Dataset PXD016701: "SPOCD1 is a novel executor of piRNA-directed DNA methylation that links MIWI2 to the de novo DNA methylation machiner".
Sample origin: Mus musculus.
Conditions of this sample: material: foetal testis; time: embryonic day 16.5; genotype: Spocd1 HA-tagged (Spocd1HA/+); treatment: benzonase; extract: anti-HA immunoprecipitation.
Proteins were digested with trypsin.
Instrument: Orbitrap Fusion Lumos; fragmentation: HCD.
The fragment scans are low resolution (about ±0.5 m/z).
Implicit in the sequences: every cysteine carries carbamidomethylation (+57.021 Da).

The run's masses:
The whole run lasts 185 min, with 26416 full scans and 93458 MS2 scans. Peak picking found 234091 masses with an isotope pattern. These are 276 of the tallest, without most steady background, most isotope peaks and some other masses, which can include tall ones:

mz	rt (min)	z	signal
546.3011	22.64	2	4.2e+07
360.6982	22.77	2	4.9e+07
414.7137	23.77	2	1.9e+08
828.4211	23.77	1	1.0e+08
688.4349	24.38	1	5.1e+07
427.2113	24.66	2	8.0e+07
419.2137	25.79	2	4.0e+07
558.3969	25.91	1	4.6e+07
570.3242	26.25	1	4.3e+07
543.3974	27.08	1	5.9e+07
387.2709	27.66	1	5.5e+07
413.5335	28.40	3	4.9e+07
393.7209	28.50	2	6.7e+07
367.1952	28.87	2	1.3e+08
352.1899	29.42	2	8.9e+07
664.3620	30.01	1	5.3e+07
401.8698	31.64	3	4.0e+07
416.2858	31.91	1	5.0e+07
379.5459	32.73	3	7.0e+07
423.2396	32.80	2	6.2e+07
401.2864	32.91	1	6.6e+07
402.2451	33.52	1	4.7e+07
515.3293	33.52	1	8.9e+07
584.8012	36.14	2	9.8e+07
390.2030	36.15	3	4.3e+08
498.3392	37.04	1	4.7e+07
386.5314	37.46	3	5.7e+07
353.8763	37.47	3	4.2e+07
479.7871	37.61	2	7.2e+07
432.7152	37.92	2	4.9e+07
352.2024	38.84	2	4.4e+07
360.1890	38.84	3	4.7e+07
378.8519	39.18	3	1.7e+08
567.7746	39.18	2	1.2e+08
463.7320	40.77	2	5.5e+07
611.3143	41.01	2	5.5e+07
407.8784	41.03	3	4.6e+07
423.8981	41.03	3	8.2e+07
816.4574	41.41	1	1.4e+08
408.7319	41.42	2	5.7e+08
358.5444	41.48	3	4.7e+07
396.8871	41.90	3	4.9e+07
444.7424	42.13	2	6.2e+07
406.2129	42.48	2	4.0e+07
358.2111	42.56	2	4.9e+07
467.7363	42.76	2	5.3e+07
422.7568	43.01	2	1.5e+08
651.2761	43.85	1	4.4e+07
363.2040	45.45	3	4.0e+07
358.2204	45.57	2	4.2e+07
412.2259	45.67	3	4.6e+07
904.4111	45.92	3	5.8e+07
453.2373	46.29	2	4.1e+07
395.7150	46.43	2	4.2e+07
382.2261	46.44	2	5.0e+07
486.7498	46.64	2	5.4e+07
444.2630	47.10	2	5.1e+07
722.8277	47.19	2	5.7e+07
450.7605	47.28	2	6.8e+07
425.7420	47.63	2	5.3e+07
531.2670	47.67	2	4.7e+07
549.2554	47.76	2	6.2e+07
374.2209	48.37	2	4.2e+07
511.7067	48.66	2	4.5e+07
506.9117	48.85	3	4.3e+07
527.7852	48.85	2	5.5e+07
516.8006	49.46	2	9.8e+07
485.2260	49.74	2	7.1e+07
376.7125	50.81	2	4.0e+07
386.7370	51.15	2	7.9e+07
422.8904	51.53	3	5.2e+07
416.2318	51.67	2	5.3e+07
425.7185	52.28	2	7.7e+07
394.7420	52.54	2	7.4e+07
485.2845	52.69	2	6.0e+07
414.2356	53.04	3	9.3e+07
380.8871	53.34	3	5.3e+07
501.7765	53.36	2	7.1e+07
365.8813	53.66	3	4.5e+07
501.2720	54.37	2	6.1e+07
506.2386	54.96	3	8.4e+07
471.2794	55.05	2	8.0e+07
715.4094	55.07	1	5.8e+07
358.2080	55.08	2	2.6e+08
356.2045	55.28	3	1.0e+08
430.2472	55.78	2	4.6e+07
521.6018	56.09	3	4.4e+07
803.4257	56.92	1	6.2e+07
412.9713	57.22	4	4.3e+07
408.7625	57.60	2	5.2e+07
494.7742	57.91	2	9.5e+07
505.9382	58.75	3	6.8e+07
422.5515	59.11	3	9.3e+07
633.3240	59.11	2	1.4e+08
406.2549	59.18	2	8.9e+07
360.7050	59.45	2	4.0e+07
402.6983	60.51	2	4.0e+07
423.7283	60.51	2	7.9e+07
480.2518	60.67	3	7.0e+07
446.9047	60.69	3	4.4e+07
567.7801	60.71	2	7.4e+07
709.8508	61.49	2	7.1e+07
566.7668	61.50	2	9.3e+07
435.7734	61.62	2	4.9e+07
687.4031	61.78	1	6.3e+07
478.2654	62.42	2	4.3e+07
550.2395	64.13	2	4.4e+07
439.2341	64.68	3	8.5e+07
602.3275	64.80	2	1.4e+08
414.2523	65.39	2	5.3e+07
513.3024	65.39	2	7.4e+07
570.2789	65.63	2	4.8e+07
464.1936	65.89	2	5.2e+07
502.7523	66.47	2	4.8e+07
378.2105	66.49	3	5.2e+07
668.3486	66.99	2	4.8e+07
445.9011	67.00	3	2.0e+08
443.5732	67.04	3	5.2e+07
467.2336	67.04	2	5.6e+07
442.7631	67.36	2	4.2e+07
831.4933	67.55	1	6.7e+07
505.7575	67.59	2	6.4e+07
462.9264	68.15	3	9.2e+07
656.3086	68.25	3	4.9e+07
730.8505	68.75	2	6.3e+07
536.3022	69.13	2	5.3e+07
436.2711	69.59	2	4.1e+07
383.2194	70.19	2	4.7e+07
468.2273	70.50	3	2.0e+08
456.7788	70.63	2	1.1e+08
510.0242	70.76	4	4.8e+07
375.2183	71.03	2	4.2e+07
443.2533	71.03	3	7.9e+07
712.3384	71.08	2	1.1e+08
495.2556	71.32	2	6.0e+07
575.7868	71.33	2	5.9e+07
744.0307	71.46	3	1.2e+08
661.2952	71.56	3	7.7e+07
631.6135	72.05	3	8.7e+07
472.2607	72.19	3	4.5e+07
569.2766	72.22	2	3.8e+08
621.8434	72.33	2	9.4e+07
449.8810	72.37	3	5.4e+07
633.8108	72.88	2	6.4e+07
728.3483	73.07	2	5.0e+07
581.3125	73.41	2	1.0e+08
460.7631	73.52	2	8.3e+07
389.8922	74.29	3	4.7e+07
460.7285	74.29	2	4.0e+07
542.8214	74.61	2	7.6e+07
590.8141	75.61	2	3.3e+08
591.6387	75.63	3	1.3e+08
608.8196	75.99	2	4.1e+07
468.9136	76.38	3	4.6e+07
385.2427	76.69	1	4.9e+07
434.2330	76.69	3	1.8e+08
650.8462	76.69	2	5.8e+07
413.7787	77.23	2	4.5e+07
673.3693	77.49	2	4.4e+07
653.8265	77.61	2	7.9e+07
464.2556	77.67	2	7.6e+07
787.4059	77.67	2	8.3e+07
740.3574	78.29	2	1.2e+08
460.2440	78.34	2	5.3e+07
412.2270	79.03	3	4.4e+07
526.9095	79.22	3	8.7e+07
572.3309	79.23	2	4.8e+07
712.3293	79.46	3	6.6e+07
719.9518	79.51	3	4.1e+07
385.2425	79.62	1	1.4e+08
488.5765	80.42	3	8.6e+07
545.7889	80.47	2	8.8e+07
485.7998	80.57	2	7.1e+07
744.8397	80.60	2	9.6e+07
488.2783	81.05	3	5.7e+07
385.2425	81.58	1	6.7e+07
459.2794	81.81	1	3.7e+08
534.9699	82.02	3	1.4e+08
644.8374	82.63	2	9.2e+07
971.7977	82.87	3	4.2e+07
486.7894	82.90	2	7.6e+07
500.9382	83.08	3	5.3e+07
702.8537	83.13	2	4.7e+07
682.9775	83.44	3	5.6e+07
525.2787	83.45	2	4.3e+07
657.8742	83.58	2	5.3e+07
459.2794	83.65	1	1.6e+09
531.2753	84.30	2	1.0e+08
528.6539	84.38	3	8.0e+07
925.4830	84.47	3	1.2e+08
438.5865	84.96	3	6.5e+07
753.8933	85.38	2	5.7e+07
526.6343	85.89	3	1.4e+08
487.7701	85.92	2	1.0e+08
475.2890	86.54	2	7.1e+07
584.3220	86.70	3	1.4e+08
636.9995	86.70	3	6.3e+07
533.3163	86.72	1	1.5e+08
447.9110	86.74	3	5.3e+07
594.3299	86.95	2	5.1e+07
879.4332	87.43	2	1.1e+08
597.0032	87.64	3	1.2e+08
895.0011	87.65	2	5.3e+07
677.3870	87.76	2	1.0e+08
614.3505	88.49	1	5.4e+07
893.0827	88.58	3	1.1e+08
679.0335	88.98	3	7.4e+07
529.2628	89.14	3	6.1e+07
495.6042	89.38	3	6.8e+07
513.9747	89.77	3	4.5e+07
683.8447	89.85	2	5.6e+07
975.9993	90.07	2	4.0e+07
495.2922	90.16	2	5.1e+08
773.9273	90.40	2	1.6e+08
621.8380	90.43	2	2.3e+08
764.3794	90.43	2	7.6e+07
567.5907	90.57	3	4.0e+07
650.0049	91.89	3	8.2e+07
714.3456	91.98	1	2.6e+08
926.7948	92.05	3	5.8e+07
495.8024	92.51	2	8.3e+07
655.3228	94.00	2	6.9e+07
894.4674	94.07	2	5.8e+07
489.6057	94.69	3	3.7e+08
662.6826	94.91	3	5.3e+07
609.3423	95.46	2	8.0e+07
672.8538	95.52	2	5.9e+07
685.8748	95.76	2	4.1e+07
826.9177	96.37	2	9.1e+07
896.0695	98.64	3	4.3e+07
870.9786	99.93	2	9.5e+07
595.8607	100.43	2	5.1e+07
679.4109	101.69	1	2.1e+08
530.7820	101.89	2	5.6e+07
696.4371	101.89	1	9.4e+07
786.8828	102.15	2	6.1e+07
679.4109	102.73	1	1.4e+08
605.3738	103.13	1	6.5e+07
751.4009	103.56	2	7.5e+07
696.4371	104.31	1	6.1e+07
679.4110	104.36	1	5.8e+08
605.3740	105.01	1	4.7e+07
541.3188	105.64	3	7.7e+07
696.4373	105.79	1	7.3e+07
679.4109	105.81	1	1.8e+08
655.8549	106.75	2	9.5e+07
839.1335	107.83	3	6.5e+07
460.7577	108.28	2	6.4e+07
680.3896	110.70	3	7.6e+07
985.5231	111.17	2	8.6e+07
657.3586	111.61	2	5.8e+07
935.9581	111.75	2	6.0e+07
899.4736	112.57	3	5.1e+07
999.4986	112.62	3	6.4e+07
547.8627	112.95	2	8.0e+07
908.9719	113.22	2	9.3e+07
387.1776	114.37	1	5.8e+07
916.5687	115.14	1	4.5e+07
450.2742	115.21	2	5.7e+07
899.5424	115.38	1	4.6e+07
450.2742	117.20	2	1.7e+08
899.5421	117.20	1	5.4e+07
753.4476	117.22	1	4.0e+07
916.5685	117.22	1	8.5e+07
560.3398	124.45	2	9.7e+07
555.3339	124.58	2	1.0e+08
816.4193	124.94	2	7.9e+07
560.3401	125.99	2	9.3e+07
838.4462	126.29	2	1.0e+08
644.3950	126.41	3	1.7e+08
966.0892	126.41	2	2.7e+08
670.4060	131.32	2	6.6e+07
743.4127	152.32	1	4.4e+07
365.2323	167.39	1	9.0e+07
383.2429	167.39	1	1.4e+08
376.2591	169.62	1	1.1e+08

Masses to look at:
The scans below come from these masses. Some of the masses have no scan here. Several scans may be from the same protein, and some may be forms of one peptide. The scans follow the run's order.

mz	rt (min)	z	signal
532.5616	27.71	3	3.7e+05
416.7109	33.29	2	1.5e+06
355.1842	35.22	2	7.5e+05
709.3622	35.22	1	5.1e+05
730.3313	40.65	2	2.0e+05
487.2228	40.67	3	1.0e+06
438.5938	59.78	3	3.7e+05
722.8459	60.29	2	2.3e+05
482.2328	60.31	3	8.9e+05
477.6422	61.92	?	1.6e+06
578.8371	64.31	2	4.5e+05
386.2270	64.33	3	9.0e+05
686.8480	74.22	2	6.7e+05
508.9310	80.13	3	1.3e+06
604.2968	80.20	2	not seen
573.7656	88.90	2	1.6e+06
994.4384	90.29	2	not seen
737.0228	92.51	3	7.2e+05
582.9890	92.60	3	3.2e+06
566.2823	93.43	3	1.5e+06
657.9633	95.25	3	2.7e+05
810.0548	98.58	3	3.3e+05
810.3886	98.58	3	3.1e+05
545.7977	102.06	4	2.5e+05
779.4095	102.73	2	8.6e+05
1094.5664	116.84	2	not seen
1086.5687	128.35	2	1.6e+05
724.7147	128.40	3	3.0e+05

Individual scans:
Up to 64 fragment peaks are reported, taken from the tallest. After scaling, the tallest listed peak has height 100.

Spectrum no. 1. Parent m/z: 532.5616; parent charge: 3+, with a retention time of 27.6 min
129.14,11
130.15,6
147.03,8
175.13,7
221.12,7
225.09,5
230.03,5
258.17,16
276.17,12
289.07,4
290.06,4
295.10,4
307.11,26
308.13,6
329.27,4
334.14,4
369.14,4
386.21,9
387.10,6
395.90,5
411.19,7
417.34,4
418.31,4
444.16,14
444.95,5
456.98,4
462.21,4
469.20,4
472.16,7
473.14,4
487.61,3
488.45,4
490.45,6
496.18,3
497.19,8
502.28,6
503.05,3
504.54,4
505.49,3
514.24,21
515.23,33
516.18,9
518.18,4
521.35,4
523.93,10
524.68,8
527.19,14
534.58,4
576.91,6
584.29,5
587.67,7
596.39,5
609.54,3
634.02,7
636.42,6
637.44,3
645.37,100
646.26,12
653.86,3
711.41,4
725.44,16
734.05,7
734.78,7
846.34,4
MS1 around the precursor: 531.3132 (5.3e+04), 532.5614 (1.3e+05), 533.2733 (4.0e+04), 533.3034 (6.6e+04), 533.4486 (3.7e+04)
What each peak is:
* 147.03 = y1 +K
* 307.11 = y2 +C
* 521.35 = y4 +VD
* 576.91 = y10++
* 329.27 = b3 +RGD
* 258.17 = b7+++
* 645.37 = b12++
* 725.44 = b13++ +C
* 129.14 = a1 or y1-H2O
* 444.16 = b4 or b8++
Assignment: RGDDGDRDSTVDCK
Conf.: 99%

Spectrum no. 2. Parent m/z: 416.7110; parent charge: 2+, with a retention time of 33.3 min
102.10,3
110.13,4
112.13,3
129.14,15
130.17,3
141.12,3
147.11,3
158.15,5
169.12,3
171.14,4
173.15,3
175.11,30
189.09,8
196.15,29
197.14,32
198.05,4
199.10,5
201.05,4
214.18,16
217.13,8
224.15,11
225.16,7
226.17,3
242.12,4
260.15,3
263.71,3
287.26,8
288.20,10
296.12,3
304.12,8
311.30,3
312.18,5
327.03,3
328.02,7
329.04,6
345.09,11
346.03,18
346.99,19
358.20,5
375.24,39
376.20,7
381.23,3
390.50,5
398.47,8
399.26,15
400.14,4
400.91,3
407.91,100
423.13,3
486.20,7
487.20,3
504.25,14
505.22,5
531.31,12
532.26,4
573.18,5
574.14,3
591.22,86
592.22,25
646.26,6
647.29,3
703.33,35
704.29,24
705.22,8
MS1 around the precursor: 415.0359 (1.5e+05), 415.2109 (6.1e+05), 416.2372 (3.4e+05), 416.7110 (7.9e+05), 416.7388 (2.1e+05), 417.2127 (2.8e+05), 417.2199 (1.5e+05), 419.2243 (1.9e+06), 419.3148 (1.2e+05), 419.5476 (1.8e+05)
What each peak is:
* 175.11 = y1 +R
* 304.12 = y2 +E
* 375.24 = y3 +A
* 504.25 = y4 +E
* 591.22 = y5 +S
* 704.29 = y6 +L
* 242.12 = b2 +QL
* 486.20 = y4-H2O
* 224.15 = b2-H2O
* 312.18 = b3-NH3
* 214.18 = a2
* 287.26 = y5-H2O++ or y2-NH3
* 407.91 = p-H2O++
* 376.20 = y3 isotope
* 505.22 = y4 isotope
* 592.22 = y5 isotope
* 705.22 = y6 isotope
Assignment: QLSEAER
Conf.: 99%

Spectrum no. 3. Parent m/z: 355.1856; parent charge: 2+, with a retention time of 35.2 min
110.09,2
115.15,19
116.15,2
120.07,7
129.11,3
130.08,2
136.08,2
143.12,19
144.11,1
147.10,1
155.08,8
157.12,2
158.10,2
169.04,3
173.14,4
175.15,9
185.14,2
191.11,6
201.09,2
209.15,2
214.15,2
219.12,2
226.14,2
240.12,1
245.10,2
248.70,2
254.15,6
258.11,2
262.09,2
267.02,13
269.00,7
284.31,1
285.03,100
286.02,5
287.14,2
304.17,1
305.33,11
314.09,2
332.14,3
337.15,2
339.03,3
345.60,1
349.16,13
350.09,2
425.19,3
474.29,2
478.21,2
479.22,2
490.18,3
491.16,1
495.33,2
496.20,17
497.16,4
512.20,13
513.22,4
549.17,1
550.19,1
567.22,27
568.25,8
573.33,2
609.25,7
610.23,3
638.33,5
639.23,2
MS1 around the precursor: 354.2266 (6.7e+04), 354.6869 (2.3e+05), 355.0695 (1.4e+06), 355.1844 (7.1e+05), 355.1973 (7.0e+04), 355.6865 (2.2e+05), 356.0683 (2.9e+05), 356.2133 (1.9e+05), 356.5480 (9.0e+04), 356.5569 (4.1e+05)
What each peak is:
* 175.15 = y1 +R
* 349.16 = y3 +SS
* 496.20 = y4 +F
* 567.22 = y5 +A
* 638.33 = y6 +A
* 143.12 = b2 +AA
* 214.15 = b3 +A
* 158.10 = y1-NH3
* 245.10 = y2-NH3
* 332.14 = y3-NH3
* 478.21 = y4-H2O
* 479.22 = y4-NH3
* 115.15 = a2
* 120.07 = Imm-F
* 350.09 = y3 isotope
* 497.16 = y4 isotope
* 568.25 = y5 isotope
* 639.23 = y6 isotope
Assignment: AAAFSSR
Conf.: 99%

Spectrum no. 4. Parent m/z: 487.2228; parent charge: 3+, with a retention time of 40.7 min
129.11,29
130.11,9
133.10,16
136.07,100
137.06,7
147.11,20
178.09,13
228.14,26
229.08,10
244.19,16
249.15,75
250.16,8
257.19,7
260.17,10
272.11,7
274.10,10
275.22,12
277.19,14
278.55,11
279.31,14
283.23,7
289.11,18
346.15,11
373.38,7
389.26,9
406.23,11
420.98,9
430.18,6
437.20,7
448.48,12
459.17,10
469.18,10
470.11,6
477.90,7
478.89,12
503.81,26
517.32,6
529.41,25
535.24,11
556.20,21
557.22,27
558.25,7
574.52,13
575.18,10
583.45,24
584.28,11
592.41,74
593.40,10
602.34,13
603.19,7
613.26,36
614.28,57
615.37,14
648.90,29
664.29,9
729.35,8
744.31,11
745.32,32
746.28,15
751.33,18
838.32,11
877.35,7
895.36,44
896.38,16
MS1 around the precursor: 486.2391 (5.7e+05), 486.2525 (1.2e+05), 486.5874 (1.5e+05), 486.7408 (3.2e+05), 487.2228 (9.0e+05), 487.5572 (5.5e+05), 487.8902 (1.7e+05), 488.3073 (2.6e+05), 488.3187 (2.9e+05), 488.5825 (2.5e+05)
What each peak is:
* 147.11 = y1 +K
* 275.22 = y2 +K
* 406.23 = y3 +M
* 535.24 = y4 +E
* 664.29 = y5 +E
* 751.33 = y6 +S
* 838.32 = y7 +S
* 895.36 = y8 +G
* 448.48 = y8++
* 592.41 = y10++ +CQ
* 277.19 = b2 +YL
* 437.20 = b3 +C
* 283.23 = b4++ +Q
* 129.11 = y1-H2O
* 257.19 = y2-H2O
* 517.32 = y4-H2O
* 877.35 = y8-H2O
* 249.15 = a2
* 389.26 = y3-NH3 or y10-H2O+++
* 136.07 = Imm-Y
* 896.38 = y8 isotope
Assignment: YLCQGSSEEMKK
Conf.: 99%

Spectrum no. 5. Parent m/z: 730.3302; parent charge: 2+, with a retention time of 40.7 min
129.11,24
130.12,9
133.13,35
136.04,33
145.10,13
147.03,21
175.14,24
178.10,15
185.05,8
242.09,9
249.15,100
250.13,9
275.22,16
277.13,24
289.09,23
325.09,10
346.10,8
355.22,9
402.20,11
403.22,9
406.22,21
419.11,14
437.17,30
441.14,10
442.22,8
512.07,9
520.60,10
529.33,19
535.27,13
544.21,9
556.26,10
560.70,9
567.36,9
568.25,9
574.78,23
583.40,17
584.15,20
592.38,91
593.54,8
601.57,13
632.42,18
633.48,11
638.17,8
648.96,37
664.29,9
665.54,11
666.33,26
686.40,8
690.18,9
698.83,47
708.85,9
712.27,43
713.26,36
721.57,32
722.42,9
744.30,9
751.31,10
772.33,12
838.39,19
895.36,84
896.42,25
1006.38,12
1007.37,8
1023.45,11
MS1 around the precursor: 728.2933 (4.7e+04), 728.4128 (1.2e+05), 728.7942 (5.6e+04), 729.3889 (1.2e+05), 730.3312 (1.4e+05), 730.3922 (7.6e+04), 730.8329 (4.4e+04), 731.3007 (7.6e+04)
Same neutral mass as scan 4, in a different charge state and at about the same time. Shared peaks include that scan's y2, y3, y4, y5, y6, y7, y8 and y10++.
What each peak is:
* 147.03 = y1 +K
* 275.22 = y2 +K
* 406.22 = y3 +M
* 535.27 = y4 +E
* 664.29 = y5 +E
* 751.31 = y6 +S
* 838.39 = y7 +S
* 895.36 = y8 +G
* 1023.45 = y9 +Q
* 592.38 = y10++ +C
* 648.96 = y11++ +L
* 277.13 = b2 +YL
* 437.17 = b3 +C
* 129.11 = y1-H2O
* 1006.38 = y9-NH3
* 419.11 = b3-H2O
* 249.15 = a2
* 721.57 = p-H2O++
* 896.42 = y8 isotope
* 1007.37 = y9-NH3 isotope
Assignment: YLCQGSSEEMKK
Conf.: 99%

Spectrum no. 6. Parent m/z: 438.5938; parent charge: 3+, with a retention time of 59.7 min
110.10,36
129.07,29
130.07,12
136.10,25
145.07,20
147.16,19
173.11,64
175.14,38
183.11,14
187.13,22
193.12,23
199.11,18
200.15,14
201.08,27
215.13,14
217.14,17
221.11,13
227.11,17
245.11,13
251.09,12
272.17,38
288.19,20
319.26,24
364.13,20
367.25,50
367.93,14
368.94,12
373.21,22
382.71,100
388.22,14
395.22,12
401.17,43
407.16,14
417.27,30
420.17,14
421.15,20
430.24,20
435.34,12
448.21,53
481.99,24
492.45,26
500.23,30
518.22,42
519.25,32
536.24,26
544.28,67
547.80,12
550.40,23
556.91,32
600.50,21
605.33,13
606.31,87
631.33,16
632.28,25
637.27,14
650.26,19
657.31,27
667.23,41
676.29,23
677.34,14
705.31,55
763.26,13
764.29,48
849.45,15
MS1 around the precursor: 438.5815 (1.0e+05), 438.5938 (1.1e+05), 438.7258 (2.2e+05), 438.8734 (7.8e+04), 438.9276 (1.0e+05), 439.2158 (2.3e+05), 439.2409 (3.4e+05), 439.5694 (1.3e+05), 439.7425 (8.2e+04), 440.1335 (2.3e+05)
What each peak is:
* 175.14 = y1 +R
* 272.17 = y2 +P
* 401.17 = y3 +E
* 500.23 = y4 +V
* 637.27 = y5 +H
* 319.26 = y5++
* 849.45 = y7 +LV
* 481.99 = y8++ +L
* 550.40 = y9++ +H
* 367.25 = y9+++
* 215.13 = b2 +LT
* 187.13 = a2
* 110.10 = Imm-H
Assignment: LTHLLVHVEPR
Conf.: 99%

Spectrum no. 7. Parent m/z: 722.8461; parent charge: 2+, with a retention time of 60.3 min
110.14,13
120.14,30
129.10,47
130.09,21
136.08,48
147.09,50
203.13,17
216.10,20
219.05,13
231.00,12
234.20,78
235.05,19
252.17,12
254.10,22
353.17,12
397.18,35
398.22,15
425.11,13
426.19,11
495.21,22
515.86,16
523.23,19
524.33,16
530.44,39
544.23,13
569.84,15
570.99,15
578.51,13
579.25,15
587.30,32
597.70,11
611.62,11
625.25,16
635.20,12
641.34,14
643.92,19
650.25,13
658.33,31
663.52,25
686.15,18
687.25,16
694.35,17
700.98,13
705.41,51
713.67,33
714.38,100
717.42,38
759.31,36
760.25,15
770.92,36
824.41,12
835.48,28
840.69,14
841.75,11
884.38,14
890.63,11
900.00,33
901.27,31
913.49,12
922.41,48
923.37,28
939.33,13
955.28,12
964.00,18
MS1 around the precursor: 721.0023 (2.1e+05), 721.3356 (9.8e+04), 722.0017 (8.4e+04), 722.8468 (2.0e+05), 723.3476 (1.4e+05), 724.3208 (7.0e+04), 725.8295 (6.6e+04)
What each peak is:
* 147.09 = y1 +K
* 234.20 = y2 +S
* 397.18 = y3 +Y
* 544.23 = y4 +F
* 658.33 = y5 +N
* 759.31 = y6 +T
* 922.41 = y7 +Y
* 530.44 = y8++ +H
* 587.30 = y9++ +N
* 643.92 = y10++ +I
* 694.35 = y11++ +T
* 523.23 = b5
* 901.27 = b8 +YTN
* 129.10 = y1-H2O
* 216.10 = y2-H2O
* 254.10 = b3-H2O
* 884.38 = b8-NH3
* 495.21 = a5
* 713.67 = p-H2O++
* 110.14 = Imm-H
* 120.14 = Imm-F
* 136.08 = Imm-Y
* 760.25 = y6 isotope
* 923.37 = y7 isotope
Assignment: GTINHYTNFYSK
Conf.: 99%

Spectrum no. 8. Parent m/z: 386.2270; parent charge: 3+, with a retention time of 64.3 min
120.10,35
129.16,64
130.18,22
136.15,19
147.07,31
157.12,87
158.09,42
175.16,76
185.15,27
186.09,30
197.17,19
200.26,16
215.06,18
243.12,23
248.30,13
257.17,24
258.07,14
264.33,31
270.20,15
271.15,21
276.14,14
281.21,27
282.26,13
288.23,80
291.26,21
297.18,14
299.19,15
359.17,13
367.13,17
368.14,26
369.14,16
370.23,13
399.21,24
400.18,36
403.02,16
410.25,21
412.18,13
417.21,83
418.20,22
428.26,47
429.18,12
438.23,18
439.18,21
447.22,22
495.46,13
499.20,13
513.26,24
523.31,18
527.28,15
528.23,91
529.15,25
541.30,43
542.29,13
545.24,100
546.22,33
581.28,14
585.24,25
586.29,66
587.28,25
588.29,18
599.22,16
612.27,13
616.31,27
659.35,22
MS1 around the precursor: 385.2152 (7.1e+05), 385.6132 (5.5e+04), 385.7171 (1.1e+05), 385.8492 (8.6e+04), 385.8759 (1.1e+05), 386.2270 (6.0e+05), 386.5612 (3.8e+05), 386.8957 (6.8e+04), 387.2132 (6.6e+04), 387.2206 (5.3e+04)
What each peak is:
* 175.16 = y1 +R
* 288.23 = y2 +L
* 417.21 = y3 +E
* 545.24 = y4 +Q
* 616.31 = y5 +A
* 186.09 = b2 +GK
* 299.19 = b3 +L
* 428.26 = b4 +E
* 541.30 = b5 +L
* 612.27 = b6 +A
* 157.12 = y1-H2O
* 270.20 = y2-H2O
* 399.21 = y3-H2O
* 527.28 = y4-H2O
* 281.21 = b3-H2O
* 410.25 = b4-H2O
* 523.31 = b5-H2O
* 418.20 = y3 isotope
* 429.18 = b4 isotope
* 542.29 = b5 isotope
* 546.22 = y4 isotope
Assignment: GKLELAQELR
Conf.: 99%

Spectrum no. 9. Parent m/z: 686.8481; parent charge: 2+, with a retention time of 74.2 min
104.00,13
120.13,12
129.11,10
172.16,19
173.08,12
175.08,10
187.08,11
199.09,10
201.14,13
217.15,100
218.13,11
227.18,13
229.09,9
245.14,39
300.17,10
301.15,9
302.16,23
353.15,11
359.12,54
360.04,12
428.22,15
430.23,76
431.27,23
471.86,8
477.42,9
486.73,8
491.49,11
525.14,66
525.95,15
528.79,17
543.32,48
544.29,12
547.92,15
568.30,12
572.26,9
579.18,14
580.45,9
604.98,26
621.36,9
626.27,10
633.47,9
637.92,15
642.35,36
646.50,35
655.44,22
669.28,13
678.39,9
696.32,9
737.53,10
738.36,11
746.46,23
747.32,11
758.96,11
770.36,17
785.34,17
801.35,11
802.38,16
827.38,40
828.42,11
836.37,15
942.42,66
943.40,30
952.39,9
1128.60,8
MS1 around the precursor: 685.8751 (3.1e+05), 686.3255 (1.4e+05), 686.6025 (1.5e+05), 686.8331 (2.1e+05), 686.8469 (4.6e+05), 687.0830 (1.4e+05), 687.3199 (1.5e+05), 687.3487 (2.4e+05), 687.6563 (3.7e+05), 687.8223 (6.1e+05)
What each peak is:
* 175.08 = y1 +R
* 359.12 = y3 +PS
* 430.23 = y4 +A
* 543.32 = y5 +I
* 642.35 = y6 +V
* 770.36 = y7 +Q
* 827.38 = y8 +G
* 942.42 = y9 +N[Deamidated]
* 471.86 = y9++
* 1128.60 = y11 +GE
* 621.36 = y12++ +L
* 245.14 = b2 +ML
* 302.16 = b3 +G
* 227.18 = b2-H2O
* 217.15 = a2
* 802.38 = a8
* 360.04 = y3 isotope
* 544.29 = y5 isotope
* 828.42 = y8 isotope
Assignment: MLGEN[Deamidated]GQVIAPSR
Conf.: 98%

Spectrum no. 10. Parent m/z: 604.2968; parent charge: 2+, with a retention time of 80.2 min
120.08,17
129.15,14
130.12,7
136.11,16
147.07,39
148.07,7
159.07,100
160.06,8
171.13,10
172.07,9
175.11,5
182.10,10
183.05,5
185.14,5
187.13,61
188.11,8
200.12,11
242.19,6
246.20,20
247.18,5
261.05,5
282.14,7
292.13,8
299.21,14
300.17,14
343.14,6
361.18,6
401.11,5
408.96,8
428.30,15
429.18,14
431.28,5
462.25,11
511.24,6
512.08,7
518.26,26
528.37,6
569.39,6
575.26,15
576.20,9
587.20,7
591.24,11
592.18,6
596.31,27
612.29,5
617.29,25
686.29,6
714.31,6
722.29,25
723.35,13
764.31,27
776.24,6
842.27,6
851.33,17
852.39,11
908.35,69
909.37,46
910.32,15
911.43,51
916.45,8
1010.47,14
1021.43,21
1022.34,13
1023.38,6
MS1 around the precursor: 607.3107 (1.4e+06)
What each peak is:
* 147.07 = y1 +K
* 246.20 = y2 +V
* 361.18 = y3 +D
* 462.25 = y4 +T
* 591.24 = y5 +E
* 722.29 = y6 +M
* 851.33 = y7 +E
* 908.35 = y8 +G
* 1021.43 = y9 +L
* 511.24 = y9++
* 187.13 = b2 +SV
* 300.17 = b3 +L
* 617.29 = b6 +GEM
* 129.15 = y1-H2O
* 343.14 = y3-H2O
* 282.14 = b3-H2O
* 159.07 = a2
* 723.35 = y6 isotope
* 852.39 = y7 isotope
* 909.37 = y8 isotope
* 1022.34 = y9 isotope
Assignment: SVLGEMETDVK
Conf.: 99%

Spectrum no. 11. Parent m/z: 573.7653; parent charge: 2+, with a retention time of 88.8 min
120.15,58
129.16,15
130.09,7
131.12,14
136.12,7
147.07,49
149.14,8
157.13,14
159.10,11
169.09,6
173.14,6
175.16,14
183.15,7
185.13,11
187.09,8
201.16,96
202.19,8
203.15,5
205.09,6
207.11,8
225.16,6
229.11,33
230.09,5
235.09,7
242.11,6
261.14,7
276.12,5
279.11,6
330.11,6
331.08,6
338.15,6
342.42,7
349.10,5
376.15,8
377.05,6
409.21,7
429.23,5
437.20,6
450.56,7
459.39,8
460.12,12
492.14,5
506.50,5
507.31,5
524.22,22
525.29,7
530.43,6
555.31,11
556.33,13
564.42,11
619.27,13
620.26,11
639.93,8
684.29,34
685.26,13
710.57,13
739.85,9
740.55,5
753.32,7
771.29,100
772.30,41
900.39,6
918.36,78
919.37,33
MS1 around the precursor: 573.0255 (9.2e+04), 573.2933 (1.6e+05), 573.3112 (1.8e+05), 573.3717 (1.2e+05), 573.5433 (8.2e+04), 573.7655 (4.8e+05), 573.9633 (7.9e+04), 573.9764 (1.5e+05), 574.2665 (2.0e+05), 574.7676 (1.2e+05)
What each peak is:
* 175.16 = y1 +R
* 338.15 = y2 +Y
* 437.20 = y3 +V
* 524.22 = y4 +S
* 684.29 = y5 +C
* 771.29 = y6 +S
* 918.36 = y7 +F
* 229.11 = b2 +DL
* 376.15 = b3 +F
* 157.13 = y1-H2O
* 753.32 = y6-H2O
* 900.39 = y7-H2O
* 201.16 = a2
* 120.15 = Imm-F
* 136.12 = Imm-Y
* 525.29 = y4 isotope
* 685.26 = y5 isotope
* 772.30 = y6 isotope
* 919.37 = y7 isotope
Assignment: DLFSCSVYR
Conf.: 99%

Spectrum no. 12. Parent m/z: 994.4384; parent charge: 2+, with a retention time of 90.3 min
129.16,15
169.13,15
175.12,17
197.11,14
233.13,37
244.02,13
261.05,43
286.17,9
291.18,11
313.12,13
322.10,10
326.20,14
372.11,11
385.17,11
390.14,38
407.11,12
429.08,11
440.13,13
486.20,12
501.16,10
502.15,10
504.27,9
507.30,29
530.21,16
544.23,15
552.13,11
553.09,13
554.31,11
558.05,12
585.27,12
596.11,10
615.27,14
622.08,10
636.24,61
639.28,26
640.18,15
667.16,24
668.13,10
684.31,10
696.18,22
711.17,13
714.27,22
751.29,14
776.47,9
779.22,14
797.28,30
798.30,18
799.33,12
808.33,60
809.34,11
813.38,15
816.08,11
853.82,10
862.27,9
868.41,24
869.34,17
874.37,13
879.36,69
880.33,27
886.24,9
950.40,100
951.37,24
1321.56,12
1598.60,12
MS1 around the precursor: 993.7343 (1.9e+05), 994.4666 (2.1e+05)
What each peak is:
* 175.12 = y1 +R
* 322.10 = y2 +F
* 507.30 = y4 +GQ
* 636.24 = y5 +E
* 751.29 = y6 +D
* 808.33 = y7 +G
* 879.36 = y8 +A
* 440.13 = y8++
* 950.40 = y9 +A
* 1321.56 = y12 +EEI
* 1598.60 = y14 +NY
* 261.05 = b2 +M[Oxidation]L
* 390.14 = b3 +E
* 504.27 = b4 +N
* 667.16 = b5 +Y
* 372.11 = b3-H2O
* 486.20 = b4-H2O
* 779.22 = b6-NH3
* 233.13 = a2
* 639.28 = a5
* 668.13 = b5 isotope
* 809.34 = y7 isotope
* 880.33 = y8 isotope
* 951.37 = y9 isotope
Assignment: M[Oxidation]LENYEEIAAGDEGQFR
Conf.: 99%

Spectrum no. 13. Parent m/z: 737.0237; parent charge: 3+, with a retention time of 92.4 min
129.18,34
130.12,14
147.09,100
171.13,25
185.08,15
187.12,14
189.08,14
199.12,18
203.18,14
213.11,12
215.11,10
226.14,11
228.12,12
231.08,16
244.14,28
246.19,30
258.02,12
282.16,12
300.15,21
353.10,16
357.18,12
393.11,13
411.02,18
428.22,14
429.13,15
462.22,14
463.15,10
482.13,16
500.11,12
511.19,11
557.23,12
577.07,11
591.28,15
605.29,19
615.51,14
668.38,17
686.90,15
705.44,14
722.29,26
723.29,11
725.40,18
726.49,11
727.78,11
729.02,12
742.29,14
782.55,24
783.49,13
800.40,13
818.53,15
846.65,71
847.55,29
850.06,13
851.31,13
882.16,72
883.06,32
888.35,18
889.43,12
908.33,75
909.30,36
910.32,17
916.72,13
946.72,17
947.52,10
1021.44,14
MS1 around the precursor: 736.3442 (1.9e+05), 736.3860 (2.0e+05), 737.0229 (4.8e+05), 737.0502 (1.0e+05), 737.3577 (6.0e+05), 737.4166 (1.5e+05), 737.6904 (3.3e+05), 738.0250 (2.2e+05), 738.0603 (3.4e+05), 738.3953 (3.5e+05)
Compared with scan 10, the neutral mass is about 1001.47 Da heavier. Recurring here: scan 10's y1, y2, y4, y5, y6, y7, y8 and y9.
What each peak is:
* 147.09 = y1 +K
* 246.19 = y2 +V
* 462.22 = y4 +TD
* 591.28 = y5 +E
* 722.29 = y6 +M
* 851.31 = y7 +E
* 908.33 = y8 +G
* 1021.44 = y9 +L
* 668.38 = y12++ +KSV
* 782.55 = y14++ +LD
* 846.65 = y16++ +GA
* 882.16 = y17++ +A
* 946.72 = y18++ +E
* 129.18 = y1-H2O
* 228.12 = y2-H2O
* 199.12 = b2-H2O
* 300.15 = b3-H2O
* 429.13 = b4-H2O
* 500.11 = b5-H2O
* 557.23 = b6-H2O
* 189.08 = a2
* 723.29 = y6 isotope
* 909.30 = y8 isotope
Assignment: ESTEAGALDKSVLGEMETDVK
Conf.: 99%

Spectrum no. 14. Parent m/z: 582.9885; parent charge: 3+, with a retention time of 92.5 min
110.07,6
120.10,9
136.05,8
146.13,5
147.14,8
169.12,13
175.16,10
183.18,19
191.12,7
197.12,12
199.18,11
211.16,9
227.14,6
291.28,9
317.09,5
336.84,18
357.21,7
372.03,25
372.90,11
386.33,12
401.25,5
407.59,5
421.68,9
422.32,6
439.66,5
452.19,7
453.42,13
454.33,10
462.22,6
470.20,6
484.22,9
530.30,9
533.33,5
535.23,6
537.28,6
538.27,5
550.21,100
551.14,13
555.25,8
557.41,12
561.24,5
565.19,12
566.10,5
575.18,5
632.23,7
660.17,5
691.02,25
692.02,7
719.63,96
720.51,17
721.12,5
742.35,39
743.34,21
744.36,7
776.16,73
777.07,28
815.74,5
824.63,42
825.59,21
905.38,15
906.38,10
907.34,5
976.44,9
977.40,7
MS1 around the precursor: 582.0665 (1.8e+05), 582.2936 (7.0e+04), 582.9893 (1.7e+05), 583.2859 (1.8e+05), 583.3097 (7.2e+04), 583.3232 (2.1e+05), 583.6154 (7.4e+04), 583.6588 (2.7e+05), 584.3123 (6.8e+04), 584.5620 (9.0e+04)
What each peak is:
* 175.16 = y1 +R
* 401.25 = y3 +LI
* 530.30 = y4 +E
* 742.35 = y6 +PD
* 905.38 = y7 +Y
* 453.42 = y7++
* 976.44 = y8 +A
* 557.41 = y9++ +H
* 691.02 = y12++ +PGL
* 719.63 = y13++ +G
* 776.16 = y14++ +L
* 824.63 = y15++ +P
* 550.21 = y15+++
* 197.12 = b2 +VP
* 386.33 = b8++
* 421.68 = b9++ +A
* 169.12 = a2
* 372.03 = y9+++ or y6++
* 110.07 = Imm-H
* 136.05 = Imm-Y
* 743.34 = y6 isotope
* 906.38 = y7 isotope
* 977.40 = y8 isotope
Assignment: VPLGPGLHAYPDELIR
Conf.: 99%

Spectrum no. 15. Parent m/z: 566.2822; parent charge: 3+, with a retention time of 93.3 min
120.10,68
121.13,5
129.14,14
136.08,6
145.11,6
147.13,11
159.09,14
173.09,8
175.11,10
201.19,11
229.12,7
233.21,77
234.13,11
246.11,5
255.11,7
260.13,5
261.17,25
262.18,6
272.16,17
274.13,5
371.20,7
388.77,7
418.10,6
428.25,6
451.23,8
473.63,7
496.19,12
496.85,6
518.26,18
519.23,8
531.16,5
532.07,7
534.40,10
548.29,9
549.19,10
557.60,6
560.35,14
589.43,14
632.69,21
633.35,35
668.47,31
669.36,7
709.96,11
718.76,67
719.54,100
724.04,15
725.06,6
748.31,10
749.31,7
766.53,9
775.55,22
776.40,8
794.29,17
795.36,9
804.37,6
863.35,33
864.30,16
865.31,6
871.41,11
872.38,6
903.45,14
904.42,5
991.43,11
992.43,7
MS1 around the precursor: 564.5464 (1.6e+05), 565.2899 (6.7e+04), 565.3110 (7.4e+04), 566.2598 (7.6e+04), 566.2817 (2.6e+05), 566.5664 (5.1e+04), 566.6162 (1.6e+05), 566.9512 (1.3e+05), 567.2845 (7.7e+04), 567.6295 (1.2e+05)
What each peak is:
* 175.11 = y1 +R
* 272.16 = y2 +P
* 371.20 = y3 +V
* 518.26 = y4 +F
* 633.35 = y5 +D
* 748.31 = y6 +D
* 863.35 = y7 +D
* 991.43 = y8 +K
* 496.19 = y8++
* 589.43 = y9++ +W
* 632.69 = y10++ +S
* 668.47 = y11++ +A
* 718.76 = y12++ +T
* 775.55 = y13++ +L
* 261.17 = b2 +FL
* 255.11 = y2-NH3
* 709.96 = y12-H2O++
* 766.53 = y13-H2O++
* 233.21 = a2
* 560.35 = p-H2O+++
* 120.10 = Imm-F
* 159.09 = Imm-W
* 519.23 = y4 isotope
* 864.30 = y7 isotope
* 992.43 = y8 isotope
Assignment: FLTASWKDDDFVPR
Conf.: 99%

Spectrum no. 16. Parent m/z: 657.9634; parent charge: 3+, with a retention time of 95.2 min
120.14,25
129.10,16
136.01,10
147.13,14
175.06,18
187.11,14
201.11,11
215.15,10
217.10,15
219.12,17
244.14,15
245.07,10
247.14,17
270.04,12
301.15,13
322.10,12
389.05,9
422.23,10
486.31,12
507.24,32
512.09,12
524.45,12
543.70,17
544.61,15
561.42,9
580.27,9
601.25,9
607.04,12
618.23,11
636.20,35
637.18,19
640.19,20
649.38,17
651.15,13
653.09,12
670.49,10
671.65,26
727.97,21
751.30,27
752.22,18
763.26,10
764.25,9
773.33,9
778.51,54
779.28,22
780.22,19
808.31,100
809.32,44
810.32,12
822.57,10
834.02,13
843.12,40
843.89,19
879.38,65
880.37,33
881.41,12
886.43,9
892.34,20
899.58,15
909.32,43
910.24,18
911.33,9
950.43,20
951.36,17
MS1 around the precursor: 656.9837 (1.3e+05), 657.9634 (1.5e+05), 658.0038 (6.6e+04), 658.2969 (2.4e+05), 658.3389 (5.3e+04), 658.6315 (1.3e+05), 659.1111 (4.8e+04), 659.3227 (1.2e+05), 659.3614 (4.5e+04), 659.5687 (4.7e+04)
Relative to scan 12, the neutral mass is about 15.99 Da lighter. The peaks in common include that scan's y1, y2, y4, y5, y6, y7, y8 and y9. Moved by the same mass: scan 12's b5 to 651.15.
What each peak is:
* 175.06 = y1 +R
* 322.10 = y2 +F
* 507.24 = y4 +GQ
* 636.20 = y5 +E
* 751.30 = y6 +D
* 808.31 = y7 +G
* 879.38 = y8 +A
* 950.43 = y9 +A
* 651.15 = b5
* 909.32 = b7 +EE
* 899.58 = b16++
* 618.23 = y5-H2O
* 763.26 = b6-NH3
* 892.34 = b7-NH3
* 217.10 = a2
* 120.14 = Imm-F
* 136.01 = Imm-Y
* 809.32 = y7 isotope
* 880.37 = y8 isotope
* 910.24 = b7 isotope
Assignment: MLENYEEIAAGDEGQFR
Conf.: 99%

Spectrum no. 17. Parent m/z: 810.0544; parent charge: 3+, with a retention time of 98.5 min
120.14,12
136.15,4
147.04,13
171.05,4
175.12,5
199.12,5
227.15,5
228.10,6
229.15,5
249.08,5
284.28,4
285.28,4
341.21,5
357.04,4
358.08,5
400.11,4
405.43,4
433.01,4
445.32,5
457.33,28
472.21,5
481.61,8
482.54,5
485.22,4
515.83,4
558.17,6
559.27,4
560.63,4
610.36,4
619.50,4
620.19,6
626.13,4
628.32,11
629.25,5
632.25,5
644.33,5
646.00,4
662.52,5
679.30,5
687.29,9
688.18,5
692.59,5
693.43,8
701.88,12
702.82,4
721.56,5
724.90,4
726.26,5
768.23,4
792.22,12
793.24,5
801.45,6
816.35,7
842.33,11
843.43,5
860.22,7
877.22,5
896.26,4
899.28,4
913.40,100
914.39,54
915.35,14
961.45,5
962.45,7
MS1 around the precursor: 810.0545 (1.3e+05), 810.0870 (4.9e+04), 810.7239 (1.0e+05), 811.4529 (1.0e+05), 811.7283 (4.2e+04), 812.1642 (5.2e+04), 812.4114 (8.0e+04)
What each peak is:
* 175.12 = y1 +R
* 445.32 = y4 +NVG
* 687.29 = y6 +EL
* 816.35 = y7 +E
* 913.40 = y8 +P
* 457.33 = y8++
* 644.33 = y11++ +NFI
* 228.10 = b2 +LN
* 400.11 = b4 +GD
* 899.28 = b10
* 628.32 = b13++ +QNN
* 792.22 = y14-H2O++ or y14-NH3++
* 120.14 = Imm-F
* 914.39 = y8 isotope
Assignment: LNGDAGDQGAQNNFIPEELNVGR
Conf.: 99%

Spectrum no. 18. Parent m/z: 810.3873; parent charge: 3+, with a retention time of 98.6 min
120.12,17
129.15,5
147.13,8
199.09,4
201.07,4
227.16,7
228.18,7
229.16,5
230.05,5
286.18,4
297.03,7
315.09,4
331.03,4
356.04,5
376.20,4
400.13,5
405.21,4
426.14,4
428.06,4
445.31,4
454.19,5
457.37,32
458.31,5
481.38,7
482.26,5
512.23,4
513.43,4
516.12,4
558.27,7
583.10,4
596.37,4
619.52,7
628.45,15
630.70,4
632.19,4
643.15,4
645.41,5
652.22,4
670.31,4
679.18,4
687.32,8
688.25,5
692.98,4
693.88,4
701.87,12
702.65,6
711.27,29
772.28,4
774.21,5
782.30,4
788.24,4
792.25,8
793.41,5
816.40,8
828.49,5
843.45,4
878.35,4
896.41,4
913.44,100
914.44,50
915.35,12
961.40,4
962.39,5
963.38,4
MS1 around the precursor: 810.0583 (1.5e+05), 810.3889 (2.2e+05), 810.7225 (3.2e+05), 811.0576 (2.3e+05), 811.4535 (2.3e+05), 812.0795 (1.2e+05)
What each peak is:
* 445.31 = y4
* 558.27 = y5 +L
* 687.32 = y6 +E
* 816.40 = y7 +E
* 913.44 = y8 +P
* 457.37 = y8++
* 400.13 = b4
* 643.15 = b7 +AGD
* 628.45 = b13++
* 670.31 = y6-NH3
* 896.41 = y8-NH3
* 454.19 = b5-NH3
* 792.25 = y14-H2O++ or y14-NH3++
* 120.12 = Imm-F
* 914.44 = y8 isotope
Assignment: LNGDAGDQGAQNNFIPEELNVGR picked at isotope +1
Conf.: 95%

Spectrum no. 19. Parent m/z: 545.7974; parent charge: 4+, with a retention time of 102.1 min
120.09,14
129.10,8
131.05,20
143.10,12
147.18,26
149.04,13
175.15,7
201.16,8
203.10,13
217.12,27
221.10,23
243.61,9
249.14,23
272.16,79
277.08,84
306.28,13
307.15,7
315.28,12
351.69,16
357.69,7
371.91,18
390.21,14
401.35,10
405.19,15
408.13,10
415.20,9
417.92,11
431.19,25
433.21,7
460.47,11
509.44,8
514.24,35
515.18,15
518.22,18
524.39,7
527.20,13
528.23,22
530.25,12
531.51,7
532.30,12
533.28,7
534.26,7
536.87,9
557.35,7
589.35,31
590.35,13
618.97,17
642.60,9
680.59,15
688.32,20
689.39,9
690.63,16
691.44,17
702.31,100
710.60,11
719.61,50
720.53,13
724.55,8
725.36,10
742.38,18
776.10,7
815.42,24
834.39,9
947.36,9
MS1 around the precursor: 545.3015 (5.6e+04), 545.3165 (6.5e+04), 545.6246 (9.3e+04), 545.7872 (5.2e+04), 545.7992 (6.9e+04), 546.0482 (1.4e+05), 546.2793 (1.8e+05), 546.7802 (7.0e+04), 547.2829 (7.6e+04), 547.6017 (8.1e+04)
What each peak is:
* 175.15 = y1 +R
* 401.35 = y3 +LI
* 201.16 = y3++
* 530.25 = y4 +E
* 557.35 = y9++
* 642.60 = y11++ +GL
* 776.10 = y14++ +LGP
* 277.08 = b2 +EF
* 433.21 = b3 +R
* 217.12 = b3++
* 532.30 = b4 +V
* 315.28 = b5++ +P
* 415.20 = b3-H2O
* 514.24 = b4-H2O
* 249.14 = a2
* 405.19 = a3
* 719.61 = y13++ or b13++
* 725.36 = b6-NH3 or y6-NH3
* 742.38 = y6 or b6
* 120.09 = Imm-F
* 515.18 = b4-H2O isotope
Assignment: EFRVPLGPGLHAYPDELIR picked at isotope +1
Conf.: 99%

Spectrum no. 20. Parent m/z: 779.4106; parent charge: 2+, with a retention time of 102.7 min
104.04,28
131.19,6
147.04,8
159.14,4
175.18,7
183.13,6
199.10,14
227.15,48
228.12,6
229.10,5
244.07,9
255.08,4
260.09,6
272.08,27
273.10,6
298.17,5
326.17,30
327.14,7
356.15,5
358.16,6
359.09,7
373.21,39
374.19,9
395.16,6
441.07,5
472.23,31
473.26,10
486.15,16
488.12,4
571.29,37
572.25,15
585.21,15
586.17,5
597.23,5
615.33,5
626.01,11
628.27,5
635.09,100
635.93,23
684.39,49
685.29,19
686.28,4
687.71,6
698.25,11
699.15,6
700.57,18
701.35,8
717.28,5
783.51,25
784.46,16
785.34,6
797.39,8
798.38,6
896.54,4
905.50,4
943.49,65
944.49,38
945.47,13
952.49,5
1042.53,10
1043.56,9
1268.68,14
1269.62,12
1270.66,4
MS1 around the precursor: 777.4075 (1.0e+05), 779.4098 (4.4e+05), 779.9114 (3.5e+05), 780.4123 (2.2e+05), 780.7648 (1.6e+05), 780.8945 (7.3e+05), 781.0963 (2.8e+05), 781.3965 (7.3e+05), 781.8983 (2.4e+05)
What each peak is:
* 175.18 = y1 +R
* 373.21 = y3 +TP
* 472.23 = y4 +V
* 571.29 = y5 +V
* 684.39 = y6 +L
* 783.51 = y7 +V
* 943.49 = y8 +C
* 1042.53 = y9 +V
* 1268.68 = y11 +PE
* 635.09 = y11++
* 700.57 = y12++ +M
* 159.14 = b2 +GT
* 615.33 = b6
* 255.08 = y2-NH3
* 356.15 = y3-NH3
* 626.01 = y11-H2O++
* 597.23 = b6-H2O
* 359.09 = a4
* 488.12 = a5
* 272.08 = b3-H2O or y2
* 104.04 = Imm-M
* 374.19 = y3 isotope
* 473.26 = y4 isotope
* 572.25 = y5 isotope
* 685.29 = y6 isotope
* 784.46 = y7 isotope
* 944.49 = y8 isotope
* 1043.56 = y9 isotope
* 1269.62 = y11 isotope
Assignment: GTMPEVCVLVVTPR
Conf.: 99%

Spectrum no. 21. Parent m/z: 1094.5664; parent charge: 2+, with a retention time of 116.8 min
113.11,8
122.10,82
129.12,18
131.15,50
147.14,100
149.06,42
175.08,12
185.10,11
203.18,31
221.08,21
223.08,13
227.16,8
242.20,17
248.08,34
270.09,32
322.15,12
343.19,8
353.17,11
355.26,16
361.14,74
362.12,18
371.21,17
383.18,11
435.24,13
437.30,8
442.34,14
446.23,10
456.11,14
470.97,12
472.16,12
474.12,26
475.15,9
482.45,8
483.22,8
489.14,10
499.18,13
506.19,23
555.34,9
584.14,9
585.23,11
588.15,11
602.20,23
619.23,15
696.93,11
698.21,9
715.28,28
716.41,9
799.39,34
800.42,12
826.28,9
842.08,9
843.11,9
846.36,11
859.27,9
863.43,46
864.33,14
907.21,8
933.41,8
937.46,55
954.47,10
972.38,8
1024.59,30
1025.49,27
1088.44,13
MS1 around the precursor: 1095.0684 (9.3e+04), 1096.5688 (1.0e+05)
What each peak is:
* 175.08 = y1 +R
* 322.15 = y2 +M[Oxidation]
* 435.24 = y3 +L
* 506.19 = y4 +A
* 619.23 = y5 +L
* 863.43 = y7 +PF
* 1088.44 = y9 +PQ
* 248.08 = b2 +SC
* 361.14 = b3 +L
* 474.12 = b4 +L
* 602.20 = b5 +Q
* 715.28 = b6 +L
* 972.38 = b8 +QE
* 489.14 = y4-NH3
* 846.36 = y7-NH3
* 456.11 = b4-H2O
* 584.14 = b5-H2O
* 585.23 = b5-NH3
* 698.21 = b6-NH3
* 826.28 = b7-NH3
* 954.47 = b8-H2O
* 446.23 = a4
* 362.12 = b3 isotope
* 475.15 = b4 isotope
* 716.41 = b6 isotope
* 864.33 = y7 isotope
Assignment: SCLLQLQEQPQPFLALM[Oxidation]R
Conf.: 99%

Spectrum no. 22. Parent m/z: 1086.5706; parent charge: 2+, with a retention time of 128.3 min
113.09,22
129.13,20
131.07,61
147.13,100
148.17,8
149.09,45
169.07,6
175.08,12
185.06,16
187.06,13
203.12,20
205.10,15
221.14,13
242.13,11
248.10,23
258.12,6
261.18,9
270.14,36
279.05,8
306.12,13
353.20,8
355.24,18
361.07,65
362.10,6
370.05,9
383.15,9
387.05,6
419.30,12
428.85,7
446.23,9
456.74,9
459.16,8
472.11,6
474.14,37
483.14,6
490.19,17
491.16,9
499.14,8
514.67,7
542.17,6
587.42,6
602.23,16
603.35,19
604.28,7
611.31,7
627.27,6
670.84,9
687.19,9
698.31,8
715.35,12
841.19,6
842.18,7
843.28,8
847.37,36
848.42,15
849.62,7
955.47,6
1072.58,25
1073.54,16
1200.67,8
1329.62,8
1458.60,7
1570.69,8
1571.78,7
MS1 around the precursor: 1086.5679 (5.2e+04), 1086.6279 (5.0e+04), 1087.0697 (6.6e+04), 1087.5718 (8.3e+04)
Relative to scan 21, the neutral mass is about 15.99 Da lighter. Shared peaks include that scan's b2, b3, b4, b5, b6 and y1. Moved by the same mass: scan 21's y2 to 306.12, y3 to 419.30, y4 to 490.19, y5 to 603.35, y7 to 847.37.
What each peak is:
* 175.08 = y1 +R
* 306.12 = y2 +M
* 419.30 = y3 +L
* 490.19 = y4 +A
* 603.35 = y5 +L
* 847.37 = y7 +PF
* 1072.58 = y9 +PQ
* 1200.67 = y10 +Q
* 1329.62 = y11 +E
* 1570.69 = y13 +LQ
* 248.10 = b2 +SC
* 361.07 = b3 +L
* 474.14 = b4 +L
* 602.23 = b5 +Q
* 715.35 = b6 +L
* 843.28 = b7 +Q
* 698.31 = b6-NH3
* 955.47 = b8-NH3
* 446.23 = a4
* 362.10 = b3 isotope
* 604.28 = y5 isotope
* 848.42 = y7 isotope
* 1073.54 = y9 isotope
* 1571.78 = y13 isotope
Assignment: SCLLQLQEQPQPFLALMR
Conf.: 99%

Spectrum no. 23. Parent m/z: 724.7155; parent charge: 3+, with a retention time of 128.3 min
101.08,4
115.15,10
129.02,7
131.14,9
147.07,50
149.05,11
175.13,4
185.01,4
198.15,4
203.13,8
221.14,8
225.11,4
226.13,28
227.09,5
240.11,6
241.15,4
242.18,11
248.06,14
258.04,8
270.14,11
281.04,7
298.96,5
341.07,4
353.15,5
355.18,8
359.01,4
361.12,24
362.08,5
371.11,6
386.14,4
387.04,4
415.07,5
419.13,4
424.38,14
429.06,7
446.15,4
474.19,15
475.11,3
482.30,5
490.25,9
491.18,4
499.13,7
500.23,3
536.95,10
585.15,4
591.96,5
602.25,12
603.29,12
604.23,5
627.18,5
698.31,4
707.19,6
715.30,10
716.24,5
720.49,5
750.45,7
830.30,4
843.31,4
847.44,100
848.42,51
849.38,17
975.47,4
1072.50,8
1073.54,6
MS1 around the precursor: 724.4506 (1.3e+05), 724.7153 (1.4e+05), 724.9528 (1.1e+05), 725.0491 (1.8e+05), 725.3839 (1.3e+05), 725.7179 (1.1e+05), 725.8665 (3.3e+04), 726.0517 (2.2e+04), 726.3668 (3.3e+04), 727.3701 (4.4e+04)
The same neutral mass as scan 22, at another charge and at about the same time. Shared peaks include scan 22's b6, b7, y1, y3, y4, y5, y7 and y9.
What each peak is:
* 175.13 = y1 +R
* 419.13 = y3 +LM
* 490.25 = y4 +A
* 603.29 = y5 +L
* 750.45 = y6 +F
* 847.44 = y7 +P
* 424.38 = y7++
* 975.47 = y8 +Q
* 1072.50 = y9 +P
* 536.95 = y9++
* 248.06 = b2 +SC
* 361.12 = b3 +L
* 474.19 = b4 +L
* 602.25 = b5 +Q
* 715.30 = b6 +L
* 843.31 = b7 +Q
* 698.31 = b6-NH3
* 362.08 = b3 isotope
* 475.11 = b4 isotope
* 491.18 = y4 isotope
* 604.23 = y5 isotope
* 716.24 = b6 isotope
* 848.42 = y7 isotope
* 1073.54 = y9 isotope
Assignment: SCLLQLQEQPQPFLALMR
Conf.: 99%

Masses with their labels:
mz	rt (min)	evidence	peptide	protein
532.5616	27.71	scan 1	RGDDGDRDSTVDCK	Cul7
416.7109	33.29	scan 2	QLSEAER	Cul7 (or a close relative)
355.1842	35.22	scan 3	AAAFSSR	Cul7
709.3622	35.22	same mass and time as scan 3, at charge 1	AAAFSSR	Cul7
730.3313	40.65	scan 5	YLCQGSSEEMKK	Cul7
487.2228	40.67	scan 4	YLCQGSSEEMKK	Cul7
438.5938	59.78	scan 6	LTHLLVHVEPR	Cul7
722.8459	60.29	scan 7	GTINHYTNFYSK	Cul7
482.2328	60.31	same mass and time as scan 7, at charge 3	GTINHYTNFYSK	Cul7
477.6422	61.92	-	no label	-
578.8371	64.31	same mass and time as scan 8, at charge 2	GKLELAQELR	Cul7
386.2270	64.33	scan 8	GKLELAQELR	Cul7
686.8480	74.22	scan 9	MLGEN[Deamidated]GQVIAPSR	Cul7
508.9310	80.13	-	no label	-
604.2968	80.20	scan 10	SVLGEMETDVK	Cul7
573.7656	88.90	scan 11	DLFSCSVYR	Cul7
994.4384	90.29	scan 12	M[Oxidation]LENYEEIAAGDEGQFR	Cul7
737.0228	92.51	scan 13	ESTEAGALDKSVLGEMETDVK	Cul7
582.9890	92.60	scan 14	VPLGPGLHAYPDELIR	Cul7
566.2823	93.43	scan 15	FLTASWKDDDFVPR	Cul7
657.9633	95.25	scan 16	MLENYEEIAAGDEGQFR	Cul7
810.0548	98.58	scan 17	LNGDAGDQGAQNNFIPEELNVGR	Cul7
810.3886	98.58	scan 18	LNGDAGDQGAQNNFIPEELNVGR picked at isotope +1	Cul7
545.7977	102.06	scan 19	EFRVPLGPGLHAYPDELIR picked at isotope +1	Cul7
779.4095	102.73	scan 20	GTMPEVCVLVVTPR	Cul7
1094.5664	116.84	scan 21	SCLLQLQEQPQPFLALM[Oxidation]R	Cul7
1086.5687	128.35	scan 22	SCLLQLQEQPQPFLALMR	Cul7
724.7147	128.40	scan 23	SCLLQLQEQPQPFLALMR	Cul7

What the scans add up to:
- Scans 1, 2, 3, 4, 5, 6, 7, 8, 9, 10, 11, 12, 13, 14, 15, 16, 17, 18, 19, 20, 21, 22 and 23: 18 peptides of Cullin-7 (Cul7, Q8VE73). These scans cover residues 9-27, 47-60, 80-113, 265-287, 374-390, 492-498, 548-556, 633-650, 743-752, 805-816, 1065-1071, 1075-1085, 1137-1150, 1375-1388 and 1411-1422 of its 1689 residues. 1 of the peptides could also come from a close relative.